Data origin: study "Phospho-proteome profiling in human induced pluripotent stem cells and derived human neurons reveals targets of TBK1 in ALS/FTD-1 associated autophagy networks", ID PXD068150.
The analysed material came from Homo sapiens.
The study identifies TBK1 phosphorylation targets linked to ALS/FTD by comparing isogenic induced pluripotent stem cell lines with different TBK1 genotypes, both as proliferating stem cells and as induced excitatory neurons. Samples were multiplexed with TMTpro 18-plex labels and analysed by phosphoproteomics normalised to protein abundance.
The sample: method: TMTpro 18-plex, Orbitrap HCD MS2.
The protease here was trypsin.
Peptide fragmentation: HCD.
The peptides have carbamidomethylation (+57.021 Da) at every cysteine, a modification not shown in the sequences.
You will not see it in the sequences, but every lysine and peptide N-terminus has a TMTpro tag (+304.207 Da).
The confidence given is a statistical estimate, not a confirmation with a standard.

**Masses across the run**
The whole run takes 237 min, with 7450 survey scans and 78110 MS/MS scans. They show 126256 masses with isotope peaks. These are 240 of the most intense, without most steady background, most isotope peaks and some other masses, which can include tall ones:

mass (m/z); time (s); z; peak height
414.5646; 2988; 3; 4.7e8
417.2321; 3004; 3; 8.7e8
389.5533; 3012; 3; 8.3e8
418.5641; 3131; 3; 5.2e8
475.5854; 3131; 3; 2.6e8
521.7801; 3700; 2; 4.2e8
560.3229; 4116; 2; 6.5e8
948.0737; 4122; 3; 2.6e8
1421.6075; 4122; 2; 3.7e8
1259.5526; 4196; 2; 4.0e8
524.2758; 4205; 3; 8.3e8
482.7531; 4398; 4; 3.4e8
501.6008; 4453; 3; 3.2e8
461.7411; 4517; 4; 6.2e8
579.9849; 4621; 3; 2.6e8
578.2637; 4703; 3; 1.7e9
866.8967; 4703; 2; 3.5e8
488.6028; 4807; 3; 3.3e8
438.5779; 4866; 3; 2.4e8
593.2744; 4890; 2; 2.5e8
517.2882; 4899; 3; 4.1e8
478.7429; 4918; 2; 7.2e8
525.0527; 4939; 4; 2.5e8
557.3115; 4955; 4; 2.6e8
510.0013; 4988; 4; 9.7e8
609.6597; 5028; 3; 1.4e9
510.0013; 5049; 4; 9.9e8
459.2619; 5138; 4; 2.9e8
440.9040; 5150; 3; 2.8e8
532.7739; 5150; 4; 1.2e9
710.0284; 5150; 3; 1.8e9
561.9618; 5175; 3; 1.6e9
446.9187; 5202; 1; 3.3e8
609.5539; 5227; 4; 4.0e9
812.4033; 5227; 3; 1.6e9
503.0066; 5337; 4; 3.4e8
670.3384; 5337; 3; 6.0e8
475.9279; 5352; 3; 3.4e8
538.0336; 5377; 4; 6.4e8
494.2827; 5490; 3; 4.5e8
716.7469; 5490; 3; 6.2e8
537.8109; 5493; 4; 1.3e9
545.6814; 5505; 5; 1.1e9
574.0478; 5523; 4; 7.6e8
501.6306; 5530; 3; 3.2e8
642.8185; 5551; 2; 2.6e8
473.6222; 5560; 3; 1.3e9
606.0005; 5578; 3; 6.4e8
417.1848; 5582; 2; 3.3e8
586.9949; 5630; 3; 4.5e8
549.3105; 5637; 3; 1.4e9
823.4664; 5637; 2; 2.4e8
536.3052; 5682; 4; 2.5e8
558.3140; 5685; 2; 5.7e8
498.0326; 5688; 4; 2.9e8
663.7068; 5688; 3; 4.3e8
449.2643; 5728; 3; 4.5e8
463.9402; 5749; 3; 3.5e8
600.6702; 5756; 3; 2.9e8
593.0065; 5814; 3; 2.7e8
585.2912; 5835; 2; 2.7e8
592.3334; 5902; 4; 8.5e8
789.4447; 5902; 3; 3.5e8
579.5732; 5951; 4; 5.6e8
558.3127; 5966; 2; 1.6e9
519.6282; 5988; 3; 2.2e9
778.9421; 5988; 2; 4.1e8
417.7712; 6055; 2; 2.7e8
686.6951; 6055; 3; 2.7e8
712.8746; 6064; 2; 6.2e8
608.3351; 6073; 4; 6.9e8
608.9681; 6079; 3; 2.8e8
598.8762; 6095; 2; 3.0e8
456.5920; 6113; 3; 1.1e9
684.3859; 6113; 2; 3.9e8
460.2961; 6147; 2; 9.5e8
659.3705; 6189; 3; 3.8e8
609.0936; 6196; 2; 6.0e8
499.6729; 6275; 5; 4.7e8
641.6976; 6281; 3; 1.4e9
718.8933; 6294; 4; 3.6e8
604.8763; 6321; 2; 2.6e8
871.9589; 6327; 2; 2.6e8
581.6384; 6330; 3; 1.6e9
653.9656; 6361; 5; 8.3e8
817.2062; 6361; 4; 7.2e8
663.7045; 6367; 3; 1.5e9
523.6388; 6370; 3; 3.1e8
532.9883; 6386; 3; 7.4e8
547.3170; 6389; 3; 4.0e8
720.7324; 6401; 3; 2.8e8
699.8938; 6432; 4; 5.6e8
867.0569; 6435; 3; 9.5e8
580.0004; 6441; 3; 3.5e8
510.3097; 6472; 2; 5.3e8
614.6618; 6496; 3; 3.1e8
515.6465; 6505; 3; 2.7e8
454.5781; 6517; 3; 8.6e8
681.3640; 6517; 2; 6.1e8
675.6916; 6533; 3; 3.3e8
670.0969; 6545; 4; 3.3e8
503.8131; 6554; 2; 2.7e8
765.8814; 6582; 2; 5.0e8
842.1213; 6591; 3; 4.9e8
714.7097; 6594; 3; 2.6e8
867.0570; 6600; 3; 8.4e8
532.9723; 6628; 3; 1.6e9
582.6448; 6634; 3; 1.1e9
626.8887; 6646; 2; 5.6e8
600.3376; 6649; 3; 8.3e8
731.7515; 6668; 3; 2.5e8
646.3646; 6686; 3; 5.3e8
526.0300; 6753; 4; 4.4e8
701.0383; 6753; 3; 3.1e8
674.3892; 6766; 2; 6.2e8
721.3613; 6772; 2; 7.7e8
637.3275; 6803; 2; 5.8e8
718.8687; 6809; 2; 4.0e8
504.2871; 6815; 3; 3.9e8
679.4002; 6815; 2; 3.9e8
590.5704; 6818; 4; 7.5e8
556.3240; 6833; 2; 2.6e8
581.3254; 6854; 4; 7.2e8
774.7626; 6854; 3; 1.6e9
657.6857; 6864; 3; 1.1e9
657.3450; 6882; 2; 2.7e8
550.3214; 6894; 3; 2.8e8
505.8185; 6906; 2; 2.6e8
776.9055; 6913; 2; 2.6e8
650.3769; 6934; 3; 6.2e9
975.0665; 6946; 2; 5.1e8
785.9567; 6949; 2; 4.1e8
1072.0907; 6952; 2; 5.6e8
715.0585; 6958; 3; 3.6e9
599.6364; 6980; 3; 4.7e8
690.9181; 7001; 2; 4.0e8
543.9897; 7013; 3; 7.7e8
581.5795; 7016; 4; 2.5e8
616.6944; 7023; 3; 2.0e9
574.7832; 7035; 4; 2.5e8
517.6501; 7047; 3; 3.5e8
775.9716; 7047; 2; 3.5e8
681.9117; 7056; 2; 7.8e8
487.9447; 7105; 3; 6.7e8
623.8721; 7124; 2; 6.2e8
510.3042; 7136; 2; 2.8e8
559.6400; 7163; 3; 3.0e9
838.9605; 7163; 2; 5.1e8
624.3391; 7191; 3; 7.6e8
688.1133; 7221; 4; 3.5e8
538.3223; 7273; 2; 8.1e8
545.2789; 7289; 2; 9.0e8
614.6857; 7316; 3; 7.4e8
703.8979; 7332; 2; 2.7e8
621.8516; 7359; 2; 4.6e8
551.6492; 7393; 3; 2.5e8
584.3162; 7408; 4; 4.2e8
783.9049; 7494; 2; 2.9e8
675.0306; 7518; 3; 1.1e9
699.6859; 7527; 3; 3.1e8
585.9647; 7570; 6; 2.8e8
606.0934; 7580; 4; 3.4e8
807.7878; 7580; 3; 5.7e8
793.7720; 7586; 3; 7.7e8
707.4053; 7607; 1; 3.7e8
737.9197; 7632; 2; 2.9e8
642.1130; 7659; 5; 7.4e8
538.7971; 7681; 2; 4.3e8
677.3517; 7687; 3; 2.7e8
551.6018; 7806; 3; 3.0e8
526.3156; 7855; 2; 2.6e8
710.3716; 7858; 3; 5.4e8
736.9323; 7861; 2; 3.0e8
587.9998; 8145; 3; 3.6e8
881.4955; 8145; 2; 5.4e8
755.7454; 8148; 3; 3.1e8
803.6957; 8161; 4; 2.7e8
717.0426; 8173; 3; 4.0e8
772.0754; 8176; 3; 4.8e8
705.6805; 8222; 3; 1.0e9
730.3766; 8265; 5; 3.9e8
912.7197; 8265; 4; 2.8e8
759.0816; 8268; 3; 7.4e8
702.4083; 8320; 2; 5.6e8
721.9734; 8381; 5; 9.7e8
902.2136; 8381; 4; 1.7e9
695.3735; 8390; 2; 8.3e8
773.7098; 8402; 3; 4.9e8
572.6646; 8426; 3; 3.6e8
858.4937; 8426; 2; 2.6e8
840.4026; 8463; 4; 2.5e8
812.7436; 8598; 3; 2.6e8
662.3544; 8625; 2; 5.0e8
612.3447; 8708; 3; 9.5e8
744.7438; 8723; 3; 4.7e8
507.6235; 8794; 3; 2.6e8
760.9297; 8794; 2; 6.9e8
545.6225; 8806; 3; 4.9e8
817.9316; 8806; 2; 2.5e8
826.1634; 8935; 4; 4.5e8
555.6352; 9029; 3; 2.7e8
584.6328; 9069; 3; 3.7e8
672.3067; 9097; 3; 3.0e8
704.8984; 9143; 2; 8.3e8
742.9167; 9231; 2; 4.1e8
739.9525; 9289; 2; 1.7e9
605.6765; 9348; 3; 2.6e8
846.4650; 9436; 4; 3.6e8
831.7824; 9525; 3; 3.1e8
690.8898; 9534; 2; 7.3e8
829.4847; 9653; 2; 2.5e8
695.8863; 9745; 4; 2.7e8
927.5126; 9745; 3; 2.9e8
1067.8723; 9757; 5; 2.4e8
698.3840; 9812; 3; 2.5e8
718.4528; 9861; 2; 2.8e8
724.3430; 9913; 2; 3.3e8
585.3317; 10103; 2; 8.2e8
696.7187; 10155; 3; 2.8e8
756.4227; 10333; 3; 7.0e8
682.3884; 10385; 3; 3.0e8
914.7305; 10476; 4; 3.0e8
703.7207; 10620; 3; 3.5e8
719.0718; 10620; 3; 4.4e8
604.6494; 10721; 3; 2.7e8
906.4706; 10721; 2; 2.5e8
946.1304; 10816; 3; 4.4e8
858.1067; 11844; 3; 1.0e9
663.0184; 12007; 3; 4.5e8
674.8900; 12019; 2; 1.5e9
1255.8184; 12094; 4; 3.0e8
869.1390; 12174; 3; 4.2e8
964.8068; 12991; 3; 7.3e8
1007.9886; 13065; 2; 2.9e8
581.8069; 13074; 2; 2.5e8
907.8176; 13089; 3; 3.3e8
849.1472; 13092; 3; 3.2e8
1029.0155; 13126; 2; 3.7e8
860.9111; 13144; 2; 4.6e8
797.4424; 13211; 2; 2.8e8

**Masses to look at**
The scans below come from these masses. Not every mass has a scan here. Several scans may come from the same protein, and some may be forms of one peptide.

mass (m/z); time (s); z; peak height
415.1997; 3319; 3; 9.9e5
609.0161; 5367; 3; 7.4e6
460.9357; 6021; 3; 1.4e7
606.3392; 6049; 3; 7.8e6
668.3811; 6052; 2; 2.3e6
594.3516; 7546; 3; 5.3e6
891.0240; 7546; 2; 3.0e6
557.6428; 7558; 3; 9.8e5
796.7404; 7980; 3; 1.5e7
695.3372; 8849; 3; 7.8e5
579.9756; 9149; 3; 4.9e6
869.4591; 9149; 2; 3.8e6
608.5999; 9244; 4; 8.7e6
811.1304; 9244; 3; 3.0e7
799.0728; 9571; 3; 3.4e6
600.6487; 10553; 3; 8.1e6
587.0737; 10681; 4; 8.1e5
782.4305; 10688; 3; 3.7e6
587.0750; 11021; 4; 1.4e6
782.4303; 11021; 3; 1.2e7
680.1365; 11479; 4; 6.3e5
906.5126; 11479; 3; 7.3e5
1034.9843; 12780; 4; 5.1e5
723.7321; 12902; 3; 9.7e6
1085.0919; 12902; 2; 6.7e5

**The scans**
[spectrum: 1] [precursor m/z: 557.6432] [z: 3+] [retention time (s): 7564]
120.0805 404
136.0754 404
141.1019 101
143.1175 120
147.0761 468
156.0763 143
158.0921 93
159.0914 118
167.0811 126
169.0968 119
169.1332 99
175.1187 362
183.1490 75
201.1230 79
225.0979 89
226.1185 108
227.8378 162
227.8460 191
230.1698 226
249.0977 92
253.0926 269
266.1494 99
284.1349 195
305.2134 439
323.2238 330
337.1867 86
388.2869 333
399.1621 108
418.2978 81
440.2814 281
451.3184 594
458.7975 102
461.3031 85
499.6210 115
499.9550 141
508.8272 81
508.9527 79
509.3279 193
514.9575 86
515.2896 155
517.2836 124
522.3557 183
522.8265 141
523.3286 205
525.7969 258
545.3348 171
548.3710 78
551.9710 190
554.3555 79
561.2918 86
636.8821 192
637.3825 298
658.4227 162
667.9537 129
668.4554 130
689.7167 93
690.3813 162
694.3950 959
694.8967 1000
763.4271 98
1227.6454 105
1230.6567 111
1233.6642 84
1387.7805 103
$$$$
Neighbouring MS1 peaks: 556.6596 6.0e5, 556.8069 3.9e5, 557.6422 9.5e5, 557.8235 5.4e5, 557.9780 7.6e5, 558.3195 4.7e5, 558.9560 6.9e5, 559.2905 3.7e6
Candidate: RTLLQQLDDHQ [confident, 99%]
Peak labels: y1 at 147.0761; y2 at 284.1349; y3 at 399.1621; b5 2+ at 458.7975; b6 2+ at 522.8265; b8 2+ at 636.8821; b9 at 1387.7805; b9 2+ at 694.3950; b2-NH3 at 545.3348; b3-NH3 at 658.4227; precursor-NH3 3+ at 551.9710; intact tag at 305.2134; b8 2+ isotope at 637.3825; b9 2+ isotope at 694.8967

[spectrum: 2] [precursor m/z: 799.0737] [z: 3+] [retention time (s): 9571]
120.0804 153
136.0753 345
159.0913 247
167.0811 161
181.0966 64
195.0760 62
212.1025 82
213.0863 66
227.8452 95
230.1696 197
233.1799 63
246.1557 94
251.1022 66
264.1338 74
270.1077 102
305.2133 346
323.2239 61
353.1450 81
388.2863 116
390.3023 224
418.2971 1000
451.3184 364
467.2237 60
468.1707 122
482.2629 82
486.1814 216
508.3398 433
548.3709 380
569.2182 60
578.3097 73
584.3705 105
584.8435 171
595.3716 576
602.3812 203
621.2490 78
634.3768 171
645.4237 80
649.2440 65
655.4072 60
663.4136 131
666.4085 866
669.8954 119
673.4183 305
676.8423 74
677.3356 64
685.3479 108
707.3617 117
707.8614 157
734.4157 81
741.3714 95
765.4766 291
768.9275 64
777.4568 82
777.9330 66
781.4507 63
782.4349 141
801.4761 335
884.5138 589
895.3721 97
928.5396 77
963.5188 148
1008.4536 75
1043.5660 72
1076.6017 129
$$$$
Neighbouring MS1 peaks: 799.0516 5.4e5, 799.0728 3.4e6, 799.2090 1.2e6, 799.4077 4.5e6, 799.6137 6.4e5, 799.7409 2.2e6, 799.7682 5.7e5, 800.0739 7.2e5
Candidate: LPSAQT(+79.97)PN(+0.98)GTDYVASGK [fairly confident, 90%]
Peak labels: y1 at 451.3184; y2 at 508.3398; y3 at 595.3716; y4 at 666.4085; y5 at 765.4766; y6 at 928.5396; y7 at 1043.5660; y11 2+ at 707.3617; b1 at 418.2971; b3 at 602.3812; b4 at 673.4183; b5 at 801.4761; b3-H2O at 584.3705; b4-H2O at 655.4072; b6-H3PO4 at 884.5138; a1 at 390.3023; a4 at 645.4237; internal-PN(+0.98) at 213.0863; internal-PN(+0.98)G at 270.1077; internal-PN(+0.98)GTD at 486.1814; internal-PN(+0.98)GTDY at 649.2440; Imm-Y at 136.0753; intact tag at 305.2133; y11 2+ isotope at 707.8614

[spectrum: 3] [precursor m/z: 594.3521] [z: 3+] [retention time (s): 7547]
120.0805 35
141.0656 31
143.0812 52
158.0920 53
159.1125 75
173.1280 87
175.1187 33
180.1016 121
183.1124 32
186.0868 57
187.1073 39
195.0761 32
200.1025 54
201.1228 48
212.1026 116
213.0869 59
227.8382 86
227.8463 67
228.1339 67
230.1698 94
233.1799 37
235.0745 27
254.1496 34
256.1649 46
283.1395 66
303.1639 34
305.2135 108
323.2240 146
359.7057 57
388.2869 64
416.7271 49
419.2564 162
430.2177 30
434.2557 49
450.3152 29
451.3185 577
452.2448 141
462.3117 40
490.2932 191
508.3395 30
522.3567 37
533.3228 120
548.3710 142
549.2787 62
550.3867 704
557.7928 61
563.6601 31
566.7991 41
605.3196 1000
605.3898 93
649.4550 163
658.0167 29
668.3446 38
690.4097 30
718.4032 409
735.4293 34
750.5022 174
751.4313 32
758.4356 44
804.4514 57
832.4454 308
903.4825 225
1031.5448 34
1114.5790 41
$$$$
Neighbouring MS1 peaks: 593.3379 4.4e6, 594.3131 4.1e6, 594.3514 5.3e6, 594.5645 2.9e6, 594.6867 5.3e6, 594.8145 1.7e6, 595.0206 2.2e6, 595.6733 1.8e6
Candidate: NADLNAQTVVK [confident, 99%]
Peak labels: y1 at 451.3185; y2 at 550.3867; y3 at 649.4550; y4 at 750.5022; b1 at 419.2564; b2 at 490.2932; b3 at 605.3196; b4 at 718.4032; b5 at 832.4454; b6 at 903.4825; b7 at 1031.5448; b8-H2O at 1114.5790; a4 at 690.4097; a5 at 804.4514; internal-NA-CO at 158.0920; internal-TV-CO at 173.1280; internal-TV-H2O at 183.1124; internal-NA at 186.0868; internal-AQ at 200.1025; internal-TV at 201.1228; internal-LN at 228.1339; intact tag at 305.2135

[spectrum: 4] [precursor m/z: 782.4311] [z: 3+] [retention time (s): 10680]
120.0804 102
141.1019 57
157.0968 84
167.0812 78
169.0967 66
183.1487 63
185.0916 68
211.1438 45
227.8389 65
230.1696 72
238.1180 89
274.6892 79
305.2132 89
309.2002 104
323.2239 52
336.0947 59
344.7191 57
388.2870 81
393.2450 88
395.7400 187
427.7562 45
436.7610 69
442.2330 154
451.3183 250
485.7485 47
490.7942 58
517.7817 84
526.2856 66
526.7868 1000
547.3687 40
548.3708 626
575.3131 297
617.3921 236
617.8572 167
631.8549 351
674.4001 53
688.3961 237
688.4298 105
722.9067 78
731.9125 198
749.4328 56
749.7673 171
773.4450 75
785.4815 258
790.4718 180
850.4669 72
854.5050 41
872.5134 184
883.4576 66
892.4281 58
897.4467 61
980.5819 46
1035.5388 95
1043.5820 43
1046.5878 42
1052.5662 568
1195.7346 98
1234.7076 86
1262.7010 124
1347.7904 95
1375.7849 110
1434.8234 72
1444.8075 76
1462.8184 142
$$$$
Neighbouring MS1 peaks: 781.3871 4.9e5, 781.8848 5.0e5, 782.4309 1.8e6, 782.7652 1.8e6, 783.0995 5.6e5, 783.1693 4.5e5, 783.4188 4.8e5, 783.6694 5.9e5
Candidate: RTLDFDPLLSPAS(+79.97)PK [confident, 99%]
Peak labels: y1 at 451.3183; y2 at 548.3708; y2 2+ at 274.6892; y5 at 883.4576; y5 2+ at 442.2330; y6 2+ at 485.7485; b4 at 790.4718; b4 2+ at 395.7400; b6 at 1052.5662; b6 2+ at 526.7868; b7 2+ at 575.3131; b8 at 1262.7010; b8 2+ at 631.8549; b9 at 1375.7849; b9 2+ at 688.3961; b10 at 1462.8184; b10 2+ at 731.9125; y3-H3PO4 at 617.3921; y3-H3PO4 2+ at 309.2002; y4-H3PO4 at 688.4298; y4-H3PO4 2+ at 344.7191; y5-H3PO4 at 785.4815; y5-H3PO4 2+ at 393.2450; y6-H3PO4 at 872.5134; y6-H3PO4 2+ at 436.7610; y9-H3PO4 at 1195.7346; b4-NH3 at 773.4450; b6-NH3 at 1035.5388; b6-H2O 2+ at 517.7817; b10-H2O at 1444.8075; b10-H2O 2+ at 722.9067; b13-H3PO4 2+ at 850.4669; a8 at 1234.7076; a9 at 1347.7904; a10 at 1434.8234; precursor-H3PO4 3+ at 749.7673; internal-PA-CO at 141.1019; internal-SP-CO at 157.0968; internal-SP-H2O at 167.0812; internal-PA at 169.0967; internal-PL-CO at 183.1487; internal-SP at 185.0916; internal-PL at 211.1438; internal-PAS(+79.97) at 336.0947; Imm-F at 120.0804; intact tag at 305.2132

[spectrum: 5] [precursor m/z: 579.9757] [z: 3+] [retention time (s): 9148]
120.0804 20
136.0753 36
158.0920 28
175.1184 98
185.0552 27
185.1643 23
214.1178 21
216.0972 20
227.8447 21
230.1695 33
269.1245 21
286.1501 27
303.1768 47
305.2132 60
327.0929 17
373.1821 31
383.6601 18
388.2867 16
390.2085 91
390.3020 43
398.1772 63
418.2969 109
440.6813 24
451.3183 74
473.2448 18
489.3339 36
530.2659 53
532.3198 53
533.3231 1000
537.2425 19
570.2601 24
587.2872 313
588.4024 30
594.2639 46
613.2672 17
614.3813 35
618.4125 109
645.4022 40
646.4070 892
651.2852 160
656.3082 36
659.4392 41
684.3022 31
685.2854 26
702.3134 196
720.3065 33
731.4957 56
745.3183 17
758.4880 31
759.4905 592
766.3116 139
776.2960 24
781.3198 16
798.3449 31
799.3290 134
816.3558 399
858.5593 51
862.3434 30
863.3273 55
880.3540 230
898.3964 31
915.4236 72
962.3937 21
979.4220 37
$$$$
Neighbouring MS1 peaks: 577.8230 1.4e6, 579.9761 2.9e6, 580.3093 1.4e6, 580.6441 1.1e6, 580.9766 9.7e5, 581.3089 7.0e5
Candidate: IDILVNN(+0.98)GGM(+15.99)SQR [confident, 99%]
Peak labels: y1 at 175.1184; y2 at 303.1768; y3 at 390.2085; y4 at 537.2425; y4 2+ at 269.1245; y5 at 594.2639; y6 at 651.2852; y7 at 766.3116; y7 2+ at 383.6601; y8 at 880.3540; y8 2+ at 440.6813; y9 at 979.4220; b1 at 418.2969; b2 at 533.3231; b3 at 646.4070; b4 at 759.4905; b5 at 858.5593; y1-NH3 at 158.0920; y2-NH3 at 286.1501; y3-NH3 at 373.1821; y4-CH4SO at 473.2448; y5-CH4SO at 530.2659; y6-CH4SO at 587.2872; y7-CH4SO at 702.3134; y8-CH4SO at 816.3558; y8-H2O at 862.3434; y8-NH3 at 863.3273; y9-CH4SO at 915.4236; y9-NH3 at 962.3937; a1 at 390.3020; a3 at 618.4125; a4 at 731.4957; internal-VN at 214.1178; internal-SQ at 216.0972; intact tag at 305.2132

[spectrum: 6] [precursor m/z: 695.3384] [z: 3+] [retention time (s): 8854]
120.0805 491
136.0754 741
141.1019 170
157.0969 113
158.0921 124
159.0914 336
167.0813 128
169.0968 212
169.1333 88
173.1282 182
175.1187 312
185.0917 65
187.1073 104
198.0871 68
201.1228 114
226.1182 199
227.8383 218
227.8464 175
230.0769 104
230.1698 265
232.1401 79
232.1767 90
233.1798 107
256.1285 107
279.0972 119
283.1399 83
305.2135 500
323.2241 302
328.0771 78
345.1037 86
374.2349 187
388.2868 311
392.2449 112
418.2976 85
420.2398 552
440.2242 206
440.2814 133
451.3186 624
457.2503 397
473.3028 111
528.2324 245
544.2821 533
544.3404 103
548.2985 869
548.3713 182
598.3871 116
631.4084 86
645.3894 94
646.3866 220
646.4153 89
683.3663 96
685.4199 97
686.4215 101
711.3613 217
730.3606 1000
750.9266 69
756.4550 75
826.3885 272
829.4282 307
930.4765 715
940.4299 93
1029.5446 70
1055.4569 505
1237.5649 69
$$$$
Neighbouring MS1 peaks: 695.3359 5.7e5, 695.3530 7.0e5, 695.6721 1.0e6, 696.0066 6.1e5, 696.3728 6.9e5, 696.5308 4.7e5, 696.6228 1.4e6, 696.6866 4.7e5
Candidate: N(+0.98)QYDNDVTVWSPQGR [confident, 99%]
Peak labels: y1 at 175.1187; y2 at 232.1401; y4 at 457.2503; y5 at 544.2821; y6 at 730.3606; y7 at 829.4282; y8 at 930.4765; y9 at 1029.5446; b1 at 420.2398; b2 at 548.2985; b3 at 711.3613; b4 at 826.3885; b5 at 940.4299; b6 at 1055.4569; y1-NH3 at 158.0921; y4-NH3 at 440.2242; b8-H2O at 1237.5649; a1 at 392.2449; a3 at 683.3663; internal-SP-CO at 157.0969; internal-SP-H2O at 167.0813; internal-VT-CO at 173.1282; internal-SP at 185.0917; internal-VT at 201.1228; internal-PQ at 226.1182; internal-DN at 230.0769; internal-YD at 279.0972; internal-PQG at 283.1399; internal-DND at 345.1037; Imm-Y at 136.0754; Imm-W at 159.0914; intact tag at 305.2135

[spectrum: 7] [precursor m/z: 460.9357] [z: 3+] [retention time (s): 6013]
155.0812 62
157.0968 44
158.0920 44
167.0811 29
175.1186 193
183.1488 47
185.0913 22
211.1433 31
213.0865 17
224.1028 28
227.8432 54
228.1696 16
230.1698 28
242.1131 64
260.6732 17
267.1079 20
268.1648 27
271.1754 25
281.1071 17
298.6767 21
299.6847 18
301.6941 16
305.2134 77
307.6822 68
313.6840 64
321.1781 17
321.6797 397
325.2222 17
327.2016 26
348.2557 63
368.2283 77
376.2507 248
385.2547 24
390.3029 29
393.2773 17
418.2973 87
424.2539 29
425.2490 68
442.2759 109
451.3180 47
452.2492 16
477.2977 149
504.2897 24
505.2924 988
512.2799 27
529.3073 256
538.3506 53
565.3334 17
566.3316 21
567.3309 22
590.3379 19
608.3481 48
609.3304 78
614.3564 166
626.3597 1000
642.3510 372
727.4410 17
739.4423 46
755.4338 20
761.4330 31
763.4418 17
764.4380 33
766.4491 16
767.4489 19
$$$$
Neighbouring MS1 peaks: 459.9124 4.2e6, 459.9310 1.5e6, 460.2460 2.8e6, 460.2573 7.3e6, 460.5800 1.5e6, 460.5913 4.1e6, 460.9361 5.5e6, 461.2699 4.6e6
Candidate: AEHIPSGPLR [confident, 99%]
Peak labels: y1 at 175.1186; y3 at 385.2547; y4 at 442.2759; y5 at 529.3073; y6 at 626.3597; y6 2+ at 313.6840; y7 at 739.4423; b1 at 376.2507; b2 at 505.2924; b3 at 642.3510; b3 2+ at 321.6797; b4 at 755.4338; y1-NH3 at 158.0920; y2-NH3 at 271.1754; y3-NH3 at 368.2283; y4-NH3 at 425.2490; y5-NH3 at 512.2799; y6-H2O at 608.3481; y6-NH3 at 609.3304; a1 at 348.2557; a2 at 477.2977; a3 at 614.3564; a4 at 727.4410; internal-GP at 155.0812; internal-PS-CO at 157.0968; internal-PS-H2O at 167.0811; internal-IP-CO at 183.1488; internal-PS at 185.0913; internal-IP at 211.1433; internal-PSG-H2O at 224.1028; internal-PSG at 242.1131; internal-EH at 267.1079; internal-GPL at 268.1648; internal-PSGPL at 452.2492; intact tag at 305.2134

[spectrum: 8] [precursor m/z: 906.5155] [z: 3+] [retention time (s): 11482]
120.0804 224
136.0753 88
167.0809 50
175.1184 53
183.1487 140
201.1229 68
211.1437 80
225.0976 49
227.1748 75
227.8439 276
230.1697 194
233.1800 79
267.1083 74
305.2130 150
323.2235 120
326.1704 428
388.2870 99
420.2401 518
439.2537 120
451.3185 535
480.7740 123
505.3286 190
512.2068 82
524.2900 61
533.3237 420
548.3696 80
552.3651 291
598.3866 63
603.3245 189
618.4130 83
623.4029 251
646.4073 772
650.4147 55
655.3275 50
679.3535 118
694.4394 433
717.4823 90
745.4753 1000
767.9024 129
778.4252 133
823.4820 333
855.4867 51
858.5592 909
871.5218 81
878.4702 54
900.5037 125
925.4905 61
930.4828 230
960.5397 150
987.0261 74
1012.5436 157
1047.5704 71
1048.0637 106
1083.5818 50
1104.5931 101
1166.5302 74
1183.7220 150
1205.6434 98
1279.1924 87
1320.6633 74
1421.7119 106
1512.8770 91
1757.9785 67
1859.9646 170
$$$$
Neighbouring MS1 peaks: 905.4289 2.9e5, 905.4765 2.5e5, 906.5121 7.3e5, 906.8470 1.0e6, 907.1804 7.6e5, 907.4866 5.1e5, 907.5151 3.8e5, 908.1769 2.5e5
Candidate: DILVLPLDLTDTGSHEAATK [confident, 99%]
Peak labels: y1 at 451.3185; y2 at 552.3651; y3 at 623.4029; y4 at 694.4394; y5 at 823.4820; y6 at 960.5397; y6 2+ at 480.7740; y7 at 1047.5704; y7 2+ at 524.2900; y8 at 1104.5931; y9 at 1205.6434; y9 2+ at 603.3245; y10 at 1320.6633; y11 at 1421.7119; y12 2+ at 767.9024; y15 at 1859.9646; y15 2+ at 930.4828; y16 2+ at 987.0261; b1 at 420.2401; b2 at 533.3237; b3 at 646.4073; b4 at 745.4753; b5 at 858.5592; b8 at 1183.7220; b11 at 1512.8770; b14 at 1757.9785; b16 2+ at 1012.5436; b17 2+ at 1048.0637; b18 2+ at 1083.5818; a2 at 505.3286; a3 at 618.4130; a4 at 717.4823; precursor-H2O 3+ at 900.5037; internal-LP-CO at 183.1487; internal-LP at 211.1437; internal-SH at 225.0976; internal-IL at 227.1748; internal-HE at 267.1083; internal-PLD at 326.1704; internal-LPLD at 439.2537; internal-PLDLTD at 655.3275; intact tag at 305.2130

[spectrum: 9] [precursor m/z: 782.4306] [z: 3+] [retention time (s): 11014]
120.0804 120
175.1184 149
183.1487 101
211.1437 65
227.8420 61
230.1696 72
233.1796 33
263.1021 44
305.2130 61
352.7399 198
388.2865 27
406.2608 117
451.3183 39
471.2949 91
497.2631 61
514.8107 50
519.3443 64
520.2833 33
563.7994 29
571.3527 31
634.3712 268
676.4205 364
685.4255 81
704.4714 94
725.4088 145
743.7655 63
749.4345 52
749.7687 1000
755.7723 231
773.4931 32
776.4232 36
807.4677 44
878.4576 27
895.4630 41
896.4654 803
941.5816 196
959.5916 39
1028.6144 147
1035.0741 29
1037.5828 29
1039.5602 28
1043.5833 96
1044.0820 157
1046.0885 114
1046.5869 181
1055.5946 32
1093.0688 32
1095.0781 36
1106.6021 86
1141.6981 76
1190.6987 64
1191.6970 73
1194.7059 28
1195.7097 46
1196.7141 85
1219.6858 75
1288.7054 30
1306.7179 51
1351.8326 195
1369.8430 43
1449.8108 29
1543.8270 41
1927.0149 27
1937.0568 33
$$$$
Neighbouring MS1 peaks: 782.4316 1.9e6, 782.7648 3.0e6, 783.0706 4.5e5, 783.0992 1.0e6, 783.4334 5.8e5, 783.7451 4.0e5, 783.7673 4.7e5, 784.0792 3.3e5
Candidate: TLDFDPLLSPAS(+79.97)PKR [confident, 99%]
Peak labels: y1 at 175.1184; y3 at 704.4714; y3 2+ at 352.7399; y6 at 1039.5602; y6 2+ at 520.2833; y7 2+ at 563.7994; y10 at 1449.8108; y10 2+ at 725.4088; b1 at 406.2608; b2 at 519.3443; b3 at 634.3712; b5 at 896.4654; b7 at 1106.6021; b8 at 1219.6858; b9 at 1306.7179; y4-H3PO4 at 773.4931; y6-H3PO4 at 941.5816; y6-H3PO4 2+ at 471.2949; y7-H3PO4 at 1028.6144; y7-H3PO4 2+ at 514.8107; y8-H3PO4 at 1141.6981; y8-H3PO4 2+ at 571.3527; y10-H3PO4 at 1351.8326; y10-H3PO4 2+ at 676.4205; y12-H3PO4 2+ at 807.4677; b5-H2O at 878.4576; b9-H2O at 1288.7054; b12-H3PO4 at 1543.8270; a8 at 1191.6970; precursor-H3PO4 3+ at 749.7687; precursor-H2O 3+ at 776.4232; internal-PL-CO at 183.1487; internal-PL at 211.1437; internal-DF at 263.1021; Imm-F at 120.0804; intact tag at 305.2130

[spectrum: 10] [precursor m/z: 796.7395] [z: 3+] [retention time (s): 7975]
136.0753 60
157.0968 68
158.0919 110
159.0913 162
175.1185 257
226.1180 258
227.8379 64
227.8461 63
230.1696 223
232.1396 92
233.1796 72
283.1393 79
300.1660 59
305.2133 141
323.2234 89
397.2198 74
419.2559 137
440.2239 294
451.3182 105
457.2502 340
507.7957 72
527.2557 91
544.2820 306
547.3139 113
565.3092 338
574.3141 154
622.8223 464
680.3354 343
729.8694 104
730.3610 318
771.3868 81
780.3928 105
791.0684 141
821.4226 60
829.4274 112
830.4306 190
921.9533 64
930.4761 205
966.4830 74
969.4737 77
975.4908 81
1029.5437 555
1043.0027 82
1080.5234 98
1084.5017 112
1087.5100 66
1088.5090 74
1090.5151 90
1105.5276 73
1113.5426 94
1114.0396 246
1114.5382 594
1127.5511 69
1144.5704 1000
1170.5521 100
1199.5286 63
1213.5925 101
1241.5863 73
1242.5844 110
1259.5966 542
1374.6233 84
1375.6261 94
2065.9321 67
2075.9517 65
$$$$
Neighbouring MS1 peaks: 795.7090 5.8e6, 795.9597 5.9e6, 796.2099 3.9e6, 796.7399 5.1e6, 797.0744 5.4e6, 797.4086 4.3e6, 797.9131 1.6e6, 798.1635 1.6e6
Candidate: FRNQYDN(+0.98)DVTVWSPQGR picked at isotope +1 [tentative, 55%] / FRNQYDNDVTVWSPQGR picked at isotope +2 [doubtful, 30%]
Deamidation and a 13C precursor both add about 1 Da.
Peak labels (first sequence): y1 at 175.1185; y2 at 232.1396; y4 at 457.2502; y5 at 544.2820; y6 at 730.3610; y7 at 829.4274; y8 at 930.4761; y9 at 1029.5437; y10 at 1144.5704; y11 at 1259.5966; y12 at 1374.6233; y1-NH3 at 158.0919; y4-NH3 at 440.2239; y5-NH3 at 527.2557; y10-NH3 at 1127.5511; y11-H2O at 1241.5863; internal-PQ at 226.1180; internal-PQG at 283.1393; Imm-Y at 136.0753; Imm-W at 159.0913; intact tag at 305.2133; y7 isotope at 830.4306; y11-H2O isotope at 1242.5844; y12 isotope at 1375.6261

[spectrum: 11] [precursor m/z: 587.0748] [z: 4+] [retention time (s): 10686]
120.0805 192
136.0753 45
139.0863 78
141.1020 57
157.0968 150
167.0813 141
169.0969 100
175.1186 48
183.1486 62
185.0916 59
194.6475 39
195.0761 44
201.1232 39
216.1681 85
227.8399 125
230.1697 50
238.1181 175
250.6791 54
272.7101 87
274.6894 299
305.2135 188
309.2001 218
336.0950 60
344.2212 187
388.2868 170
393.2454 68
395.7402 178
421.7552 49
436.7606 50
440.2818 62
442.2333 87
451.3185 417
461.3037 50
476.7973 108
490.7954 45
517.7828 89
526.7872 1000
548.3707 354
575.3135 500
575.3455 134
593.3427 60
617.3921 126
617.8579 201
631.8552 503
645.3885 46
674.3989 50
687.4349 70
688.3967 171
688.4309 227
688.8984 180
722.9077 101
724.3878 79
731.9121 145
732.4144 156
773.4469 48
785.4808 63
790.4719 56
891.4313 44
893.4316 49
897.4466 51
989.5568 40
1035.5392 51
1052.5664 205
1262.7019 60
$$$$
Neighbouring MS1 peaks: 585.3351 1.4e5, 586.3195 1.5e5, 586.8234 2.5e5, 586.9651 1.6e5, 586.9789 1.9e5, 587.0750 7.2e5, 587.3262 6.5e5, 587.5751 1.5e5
Same neutral mass as scan 4, in a different charge state and at about the same time. The peaks in common include that scan's b8, b8 2+, b9 2+, b10 2+, y1, y2, y2 2+ and y5 2+.
Candidate: RTLDFDPLLSPAS(+79.97)PK [confident, 99%]
Peak labels: y1 at 451.3185; y2 at 548.3707; y2 2+ at 274.6894; y5 2+ at 442.2333; b4 at 790.4719; b4 2+ at 395.7402; b6 at 1052.5664; b6 2+ at 526.7872; b7 2+ at 575.3135; b8 at 1262.7019; b8 2+ at 631.8552; b9 2+ at 688.3967; b10 2+ at 731.9121; y3-H3PO4 at 617.3921; y3-H3PO4 2+ at 309.2001; y4-H3PO4 at 688.4309; y5-H3PO4 at 785.4808; y5-H3PO4 2+ at 393.2454; y6-H3PO4 2+ at 436.7606; b4-NH3 at 773.4469; b6-NH3 at 1035.5392; b6-H2O 2+ at 517.7828; b10-H2O 2+ at 722.9077; internal-PA-CO at 141.1020; internal-SP-CO at 157.0968; internal-SP-H2O at 167.0813; internal-PA at 169.0969; internal-SP at 185.0916; internal-LS at 201.1232; internal-PAS(+79.97) at 336.0950; Imm-F at 120.0805; intact tag at 305.2135; b9 2+ isotope at 688.8984; b10 2+ isotope at 732.4144

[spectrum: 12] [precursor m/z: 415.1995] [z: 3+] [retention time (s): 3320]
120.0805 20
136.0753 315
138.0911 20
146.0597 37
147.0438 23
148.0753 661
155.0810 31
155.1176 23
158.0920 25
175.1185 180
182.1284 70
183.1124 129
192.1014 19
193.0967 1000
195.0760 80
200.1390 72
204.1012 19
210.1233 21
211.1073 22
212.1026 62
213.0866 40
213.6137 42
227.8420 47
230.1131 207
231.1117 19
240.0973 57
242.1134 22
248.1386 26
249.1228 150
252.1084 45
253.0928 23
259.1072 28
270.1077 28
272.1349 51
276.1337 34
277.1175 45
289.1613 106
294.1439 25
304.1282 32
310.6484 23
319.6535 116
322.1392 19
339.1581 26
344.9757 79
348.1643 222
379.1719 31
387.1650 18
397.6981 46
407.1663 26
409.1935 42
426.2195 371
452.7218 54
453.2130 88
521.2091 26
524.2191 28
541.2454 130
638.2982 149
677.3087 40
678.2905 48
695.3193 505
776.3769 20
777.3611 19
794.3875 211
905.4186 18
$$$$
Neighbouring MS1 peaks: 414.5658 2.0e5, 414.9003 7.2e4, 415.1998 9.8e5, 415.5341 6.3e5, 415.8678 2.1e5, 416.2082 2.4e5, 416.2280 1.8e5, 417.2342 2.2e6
Candidate: no peptide assigned

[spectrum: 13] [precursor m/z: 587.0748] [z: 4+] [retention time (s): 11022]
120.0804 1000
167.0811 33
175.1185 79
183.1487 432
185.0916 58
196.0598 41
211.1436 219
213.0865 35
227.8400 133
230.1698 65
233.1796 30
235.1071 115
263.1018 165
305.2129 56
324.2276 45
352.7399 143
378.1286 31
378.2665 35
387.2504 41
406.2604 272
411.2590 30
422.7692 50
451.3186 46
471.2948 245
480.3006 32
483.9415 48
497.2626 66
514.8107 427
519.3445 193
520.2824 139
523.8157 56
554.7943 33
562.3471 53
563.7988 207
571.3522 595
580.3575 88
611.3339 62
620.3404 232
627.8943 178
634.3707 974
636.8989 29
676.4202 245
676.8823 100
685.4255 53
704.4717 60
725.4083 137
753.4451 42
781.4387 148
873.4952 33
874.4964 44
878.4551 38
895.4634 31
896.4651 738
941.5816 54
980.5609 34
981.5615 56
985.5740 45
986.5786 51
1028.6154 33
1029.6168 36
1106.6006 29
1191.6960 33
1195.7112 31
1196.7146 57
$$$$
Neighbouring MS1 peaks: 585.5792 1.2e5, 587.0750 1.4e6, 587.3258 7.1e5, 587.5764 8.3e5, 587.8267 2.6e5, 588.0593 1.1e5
Same neutral mass as scan 9, at another charge and at about the same time. Shared peaks include that scan's b5, b7, y1, y3, y3 2+, y6 2+, y7 2+ and y10 2+.
Candidate: TLDFDPLLSPAS(+79.97)PKR [confident, 99%]
Peak labels: y1 at 175.1185; y3 at 704.4717; y3 2+ at 352.7399; y6 2+ at 520.2824; y7 2+ at 563.7988; y8 2+ at 620.3404; y9 2+ at 676.8823; y10 2+ at 725.4083; y10 3+ at 483.9415; b1 at 406.2604; b2 at 519.3445; b3 at 634.3707; b4 at 781.4387; b5 at 896.4651; b7 at 1106.6006; y4-H3PO4 2+ at 387.2504; y5-H3PO4 2+ at 422.7692; y6-H3PO4 at 941.5816; y6-H3PO4 2+ at 471.2948; y7-H3PO4 at 1028.6154; y7-H3PO4 2+ at 514.8107; y7-H2O 2+ at 554.7943; y8-H3PO4 2+ at 571.3522; y8-H2O 2+ at 611.3339; y9-H3PO4 2+ at 627.8943; y10-H3PO4 2+ at 676.4202; b5-H2O at 878.4551; a1 at 378.2665; a4 at 753.4451; internal-SP-H2O at 167.0811; internal-PL-CO at 183.1487; internal-SP at 185.0916; internal-PL at 211.1436; internal-DP at 213.0865; internal-DF-CO at 235.1071; internal-DF at 263.1018; internal-PLL at 324.2276; internal-DFD at 378.1286; internal-PLLS at 411.2590; Imm-F at 120.0804; intact tag at 305.2129; y7-H3PO4 isotope at 1029.6168

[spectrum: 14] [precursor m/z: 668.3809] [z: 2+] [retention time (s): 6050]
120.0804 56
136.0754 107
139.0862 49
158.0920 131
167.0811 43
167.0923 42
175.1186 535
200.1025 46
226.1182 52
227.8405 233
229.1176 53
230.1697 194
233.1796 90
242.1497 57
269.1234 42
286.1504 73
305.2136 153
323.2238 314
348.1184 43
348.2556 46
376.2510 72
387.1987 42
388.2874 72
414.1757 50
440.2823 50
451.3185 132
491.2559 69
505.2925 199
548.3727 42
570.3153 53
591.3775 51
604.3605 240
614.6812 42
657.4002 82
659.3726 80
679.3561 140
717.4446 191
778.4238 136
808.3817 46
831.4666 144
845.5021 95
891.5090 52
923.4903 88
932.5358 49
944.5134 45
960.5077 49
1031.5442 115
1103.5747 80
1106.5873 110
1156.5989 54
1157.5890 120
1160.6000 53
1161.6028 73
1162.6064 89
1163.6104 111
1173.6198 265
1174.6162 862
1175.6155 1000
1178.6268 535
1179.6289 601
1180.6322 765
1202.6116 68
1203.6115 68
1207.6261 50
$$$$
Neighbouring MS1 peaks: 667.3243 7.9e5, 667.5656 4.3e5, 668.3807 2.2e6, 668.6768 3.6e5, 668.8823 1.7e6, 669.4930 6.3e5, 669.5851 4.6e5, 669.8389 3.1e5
Candidate: AEVLQSTQR [confident, 99%]
Peak labels: y1 at 175.1186; y4 at 491.2559; y7 at 831.4666; y8 at 960.5077; b1 at 376.2510; b2 at 505.2925; b3 at 604.3605; b4 at 717.4446; b5 at 845.5021; b6 at 932.5358; y1-NH3 at 158.0920; y2-NH3 at 286.1504; y3-NH3 at 387.1987; a1 at 348.2556; precursor-H2O 2+ at 659.3726; intact tag at 305.2136

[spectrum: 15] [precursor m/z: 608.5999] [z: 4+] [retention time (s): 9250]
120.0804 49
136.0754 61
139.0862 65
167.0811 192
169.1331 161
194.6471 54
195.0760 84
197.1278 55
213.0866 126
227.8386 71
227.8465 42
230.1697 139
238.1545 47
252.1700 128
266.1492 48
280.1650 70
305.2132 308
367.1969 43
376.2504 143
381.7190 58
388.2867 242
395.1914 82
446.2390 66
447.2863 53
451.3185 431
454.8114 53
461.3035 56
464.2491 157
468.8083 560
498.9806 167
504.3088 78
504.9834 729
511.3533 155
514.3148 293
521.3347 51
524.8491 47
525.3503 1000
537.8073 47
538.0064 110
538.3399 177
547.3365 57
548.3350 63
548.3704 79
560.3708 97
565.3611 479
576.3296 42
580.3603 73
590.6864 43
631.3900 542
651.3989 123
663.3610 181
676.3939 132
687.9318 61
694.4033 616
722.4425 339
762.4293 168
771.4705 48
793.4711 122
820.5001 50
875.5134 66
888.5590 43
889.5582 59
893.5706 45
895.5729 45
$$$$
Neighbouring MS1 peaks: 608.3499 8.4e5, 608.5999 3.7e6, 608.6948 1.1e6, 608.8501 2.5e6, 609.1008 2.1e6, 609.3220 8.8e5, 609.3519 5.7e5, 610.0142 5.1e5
Candidate: AQKLPDLS(+79.97)PVENK [confident, 99%]
Peak labels: y1 at 451.3185; y2 at 565.3611; y3 at 694.4033; y4 at 793.4711; b1 at 376.2504; b2 at 504.3088; b3 2+ at 468.8083; b4 2+ at 525.3503; b6 2+ at 631.3900; b7 2+ at 687.9318; y2-NH3 at 548.3350; y3-H2O at 676.3939; b8-H3PO4 2+ at 722.4425; b8-H2O 2+ at 762.4293; b10-H3PO4 2+ at 820.5001; internal-PV-CO at 169.1331; internal-PV at 197.1278; internal-PD at 213.0866; intact tag at 305.2132

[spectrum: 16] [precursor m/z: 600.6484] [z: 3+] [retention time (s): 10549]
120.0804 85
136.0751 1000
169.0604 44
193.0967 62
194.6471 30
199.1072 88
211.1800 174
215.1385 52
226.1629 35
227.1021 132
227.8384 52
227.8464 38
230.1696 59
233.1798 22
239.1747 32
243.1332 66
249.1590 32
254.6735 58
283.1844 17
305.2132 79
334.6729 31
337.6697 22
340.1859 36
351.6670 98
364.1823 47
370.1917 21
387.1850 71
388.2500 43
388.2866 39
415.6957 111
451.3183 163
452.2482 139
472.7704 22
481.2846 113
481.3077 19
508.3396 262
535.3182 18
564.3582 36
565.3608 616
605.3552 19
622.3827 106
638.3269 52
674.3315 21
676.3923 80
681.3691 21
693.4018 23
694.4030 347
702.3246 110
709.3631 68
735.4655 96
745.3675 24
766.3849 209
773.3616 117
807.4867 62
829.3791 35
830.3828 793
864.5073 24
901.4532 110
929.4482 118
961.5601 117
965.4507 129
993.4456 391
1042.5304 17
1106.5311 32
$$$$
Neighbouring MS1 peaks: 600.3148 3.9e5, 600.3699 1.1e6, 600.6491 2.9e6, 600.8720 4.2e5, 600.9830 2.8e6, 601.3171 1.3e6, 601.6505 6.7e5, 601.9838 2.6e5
Candidate: unknown

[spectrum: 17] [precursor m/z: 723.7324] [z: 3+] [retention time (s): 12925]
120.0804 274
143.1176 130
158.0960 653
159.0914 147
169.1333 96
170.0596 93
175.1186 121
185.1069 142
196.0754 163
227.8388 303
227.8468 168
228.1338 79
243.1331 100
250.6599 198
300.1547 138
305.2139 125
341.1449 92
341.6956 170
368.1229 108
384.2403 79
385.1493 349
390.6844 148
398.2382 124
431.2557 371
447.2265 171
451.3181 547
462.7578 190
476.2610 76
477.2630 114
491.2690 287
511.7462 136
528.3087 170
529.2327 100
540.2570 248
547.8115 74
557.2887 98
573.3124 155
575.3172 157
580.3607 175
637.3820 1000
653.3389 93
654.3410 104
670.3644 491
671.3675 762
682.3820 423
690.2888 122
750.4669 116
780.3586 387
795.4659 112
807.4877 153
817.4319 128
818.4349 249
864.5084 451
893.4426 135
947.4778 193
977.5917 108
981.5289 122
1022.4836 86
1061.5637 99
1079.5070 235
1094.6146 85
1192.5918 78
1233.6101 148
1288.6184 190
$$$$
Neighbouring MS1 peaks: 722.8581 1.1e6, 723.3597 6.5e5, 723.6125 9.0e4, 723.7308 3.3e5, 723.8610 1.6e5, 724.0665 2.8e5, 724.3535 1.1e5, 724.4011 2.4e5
Candidate: GS(+79.97)PPGLEGLLGGIGEK [confident, 99%]
Peak labels: y1 at 451.3181; y2 at 580.3607; y3 at 637.3820; y4 at 750.4669; y5 at 807.4877; y6 at 864.5084; y7 at 977.5917; b2 at 529.2327; b5 at 780.3586; b6 at 893.4426; b7 at 1022.4836; b8 at 1079.5070; b9 at 1192.5918; b2-H3PO4 at 431.2557; b3-H3PO4 at 528.3087; b5-H3PO4 at 682.3820; b6-H3PO4 at 795.4659; b8-H3PO4 at 981.5289; b9-H3PO4 at 1094.6146; internal-LGG at 228.1338; internal-GLE at 300.1547; intact tag at 305.2139

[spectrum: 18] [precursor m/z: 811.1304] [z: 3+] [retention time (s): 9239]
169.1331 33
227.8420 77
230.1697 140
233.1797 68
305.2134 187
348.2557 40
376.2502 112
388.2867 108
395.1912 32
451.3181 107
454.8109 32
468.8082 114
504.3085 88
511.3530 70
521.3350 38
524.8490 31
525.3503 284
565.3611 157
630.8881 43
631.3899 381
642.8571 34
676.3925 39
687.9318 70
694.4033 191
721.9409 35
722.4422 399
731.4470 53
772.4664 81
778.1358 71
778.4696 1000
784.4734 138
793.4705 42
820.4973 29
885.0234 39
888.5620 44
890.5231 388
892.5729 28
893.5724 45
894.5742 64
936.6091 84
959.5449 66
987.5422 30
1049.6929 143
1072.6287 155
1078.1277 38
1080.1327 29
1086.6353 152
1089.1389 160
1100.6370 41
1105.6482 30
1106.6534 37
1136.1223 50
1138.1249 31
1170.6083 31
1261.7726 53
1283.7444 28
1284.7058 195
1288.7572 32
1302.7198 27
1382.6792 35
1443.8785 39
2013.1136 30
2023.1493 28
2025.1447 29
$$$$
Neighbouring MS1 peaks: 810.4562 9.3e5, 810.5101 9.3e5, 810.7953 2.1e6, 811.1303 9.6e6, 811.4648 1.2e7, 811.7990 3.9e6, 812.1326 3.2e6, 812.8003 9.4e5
The same neutral mass as scan 15, at another charge and at about the same time. Recurring here: scan 15's b3 2+, b4 2+, b6 2+, b7 2+, y1, y2, y3 and y4.
Candidate: AQKLPDLS(+79.97)PVENK [confident, 99%]
Peak labels: y1 at 451.3181; y2 at 565.3611; y3 at 694.4033; y4 at 793.4705; y5 at 890.5231; y7 at 1170.6083; y9 at 1382.6792; b1 at 376.2502; b2 at 504.3085; b3 at 936.6091; b3 2+ at 468.8082; b4 at 1049.6929; b4 2+ at 525.3503; b6 at 1261.7726; b6 2+ at 631.3899; b7 2+ at 687.9318; y3-H2O at 676.3925; y6-H3PO4 at 959.5449; y7-H3PO4 at 1072.6287; y9-H3PO4 at 1284.7058; y9-H3PO4 2+ at 642.8571; b8-H3PO4 at 1443.8785; b8-H3PO4 2+ at 722.4422; b10-H3PO4 2+ at 820.4973; b11-H3PO4 2+ at 885.0234; a1 at 348.2557; precursor-H3PO4 3+ at 778.4696; intact tag at 305.2134

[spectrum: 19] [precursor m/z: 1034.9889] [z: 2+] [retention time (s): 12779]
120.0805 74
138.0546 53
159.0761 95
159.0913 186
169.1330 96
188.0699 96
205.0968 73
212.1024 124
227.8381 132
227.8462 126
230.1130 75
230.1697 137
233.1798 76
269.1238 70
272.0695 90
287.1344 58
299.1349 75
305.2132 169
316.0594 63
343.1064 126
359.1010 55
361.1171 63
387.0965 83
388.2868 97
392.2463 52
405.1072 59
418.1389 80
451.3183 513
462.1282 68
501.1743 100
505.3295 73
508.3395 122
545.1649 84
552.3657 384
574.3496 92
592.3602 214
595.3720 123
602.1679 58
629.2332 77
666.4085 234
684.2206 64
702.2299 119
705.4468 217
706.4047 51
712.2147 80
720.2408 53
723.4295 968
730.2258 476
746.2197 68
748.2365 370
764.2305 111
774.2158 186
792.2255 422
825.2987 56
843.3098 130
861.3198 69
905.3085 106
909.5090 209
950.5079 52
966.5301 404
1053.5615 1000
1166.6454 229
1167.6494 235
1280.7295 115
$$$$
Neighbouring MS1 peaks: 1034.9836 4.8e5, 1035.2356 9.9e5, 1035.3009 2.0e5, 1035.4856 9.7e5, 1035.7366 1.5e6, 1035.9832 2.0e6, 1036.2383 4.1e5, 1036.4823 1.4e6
Candidate: unknown

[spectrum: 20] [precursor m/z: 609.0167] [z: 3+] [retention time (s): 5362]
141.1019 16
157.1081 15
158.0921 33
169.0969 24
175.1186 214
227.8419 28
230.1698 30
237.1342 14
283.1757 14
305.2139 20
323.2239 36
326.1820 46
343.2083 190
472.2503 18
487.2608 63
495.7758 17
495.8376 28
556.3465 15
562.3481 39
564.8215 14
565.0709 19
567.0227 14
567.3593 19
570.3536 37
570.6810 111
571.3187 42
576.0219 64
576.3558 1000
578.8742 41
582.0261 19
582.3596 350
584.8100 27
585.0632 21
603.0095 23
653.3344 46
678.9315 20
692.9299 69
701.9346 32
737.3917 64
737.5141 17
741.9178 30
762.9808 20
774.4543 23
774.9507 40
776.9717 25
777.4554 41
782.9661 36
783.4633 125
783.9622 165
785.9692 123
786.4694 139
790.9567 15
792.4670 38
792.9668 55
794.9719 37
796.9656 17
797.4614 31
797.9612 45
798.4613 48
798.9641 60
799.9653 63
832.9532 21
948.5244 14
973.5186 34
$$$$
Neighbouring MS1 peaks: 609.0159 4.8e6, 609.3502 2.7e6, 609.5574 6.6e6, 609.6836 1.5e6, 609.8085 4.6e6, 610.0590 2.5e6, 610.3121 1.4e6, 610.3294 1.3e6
Candidate: KPRPS(+79.97)VEPAR [fairly confident, 90%]
Peak labels: y1 at 175.1186; y3 at 343.2083; y4 at 472.2503; y5 at 571.3187; b1 at 737.5141; b3 2+ at 495.8376; b7 2+ at 741.9178; y1-H2O at 157.1081; y1-NH3 at 158.0921; y3-NH3 at 326.1820; y7-H3PO4 at 737.3917; y9-H3PO4 2+ at 495.7758; b5-H3PO4 2+ at 578.8742; b7-H3PO4 2+ at 692.9299; b9-H3PO4 2+ at 776.9717; precursor-H3PO4 3+ at 576.3558; precursor-H2O 3+ at 603.0095; internal-PA-CO at 141.1019; internal-PA at 169.0969; intact tag at 305.2139

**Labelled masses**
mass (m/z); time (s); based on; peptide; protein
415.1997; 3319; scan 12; not assigned; -
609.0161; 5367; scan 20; KPRPS(+79.97)VEPAR; CHTF18
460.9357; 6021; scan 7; AEHIPSGPLR; PRRC2C
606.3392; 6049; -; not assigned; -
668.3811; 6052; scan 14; AEVLQSTQR; PRRC2C
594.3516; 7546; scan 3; NADLNAQTVVK; PRRC2C
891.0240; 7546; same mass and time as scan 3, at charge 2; NADLNAQTVVK; PRRC2C
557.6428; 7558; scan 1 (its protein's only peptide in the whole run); RTLLQQLDDHQ; PRPF40B (rests on one peptide)
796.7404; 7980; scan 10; FRNQYDN(+0.98)DVTVWSPQGR picked at isotope +1 (uncertain); PSMA1
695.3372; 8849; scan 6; N(+0.98)QYDNDVTVWSPQGR; PSMA1
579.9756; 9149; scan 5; IDILVNN(+0.98)GGM(+15.99)SQR; DHRS7
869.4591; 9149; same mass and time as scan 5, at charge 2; IDILVNN(+0.98)GGM(+15.99)SQR; DHRS7
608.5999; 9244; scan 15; AQKLPDLS(+79.97)PVENK; PRRC2C
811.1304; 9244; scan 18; AQKLPDLS(+79.97)PVENK; PRRC2C
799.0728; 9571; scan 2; LPSAQT(+79.97)PN(+0.98)GTDYVASGK; PRRC2C
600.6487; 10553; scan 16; not assigned; -
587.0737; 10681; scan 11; RTLDFDPLLSPAS(+79.97)PK; AKIRIN2
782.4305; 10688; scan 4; RTLDFDPLLSPAS(+79.97)PK; AKIRIN2
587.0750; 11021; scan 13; TLDFDPLLSPAS(+79.97)PKR; AKIRIN2
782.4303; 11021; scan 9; TLDFDPLLSPAS(+79.97)PKR; AKIRIN2
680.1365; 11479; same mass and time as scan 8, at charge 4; DILVLPLDLTDTGSHEAATK; DHRS7
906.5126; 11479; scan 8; DILVLPLDLTDTGSHEAATK; DHRS7
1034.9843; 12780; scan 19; not assigned; -
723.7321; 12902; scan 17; GS(+79.97)PPGLEGLLGGIGEK; CHTF18
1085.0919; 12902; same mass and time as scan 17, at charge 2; GS(+79.97)PPGLEGLLGGIGEK; CHTF18

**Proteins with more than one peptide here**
- Scans 2, 3, 7, 14, 15 and 18: 5 peptides of Protein PRRC2C (PRRC2C, Q9Y520). These scans cover residues 1228-1237, 1516-1526, 1960-1976, 2098-2110 and 2815-2823 of its 2896 residues.
- Scans 4, 9, 11 and 13: 2 peptides of Akirin-2 (AKIRIN2, Q53H80). These scans cover residues 9-24 of its 203 residues.
- Scans 5 and 8: 2 peptides of Dehydrogenase/reductase SDR family member 7 (DHRS7, Q9Y394). These scans cover residues 104-123 and 132-144 of its 339 residues.
- Scans 6 and 10: 2 peptides of Proteasome subunit alpha type-1 (PSMA1, P25786). These scans cover residues 2-18 of its 263 residues.
- Scans 17 and 20: 2 peptides of Chromosome transmission fidelity protein 18 homolog (CHTF18, Q8WVB6). These scans cover residues 324-333 and 870-885 of its 975 residues.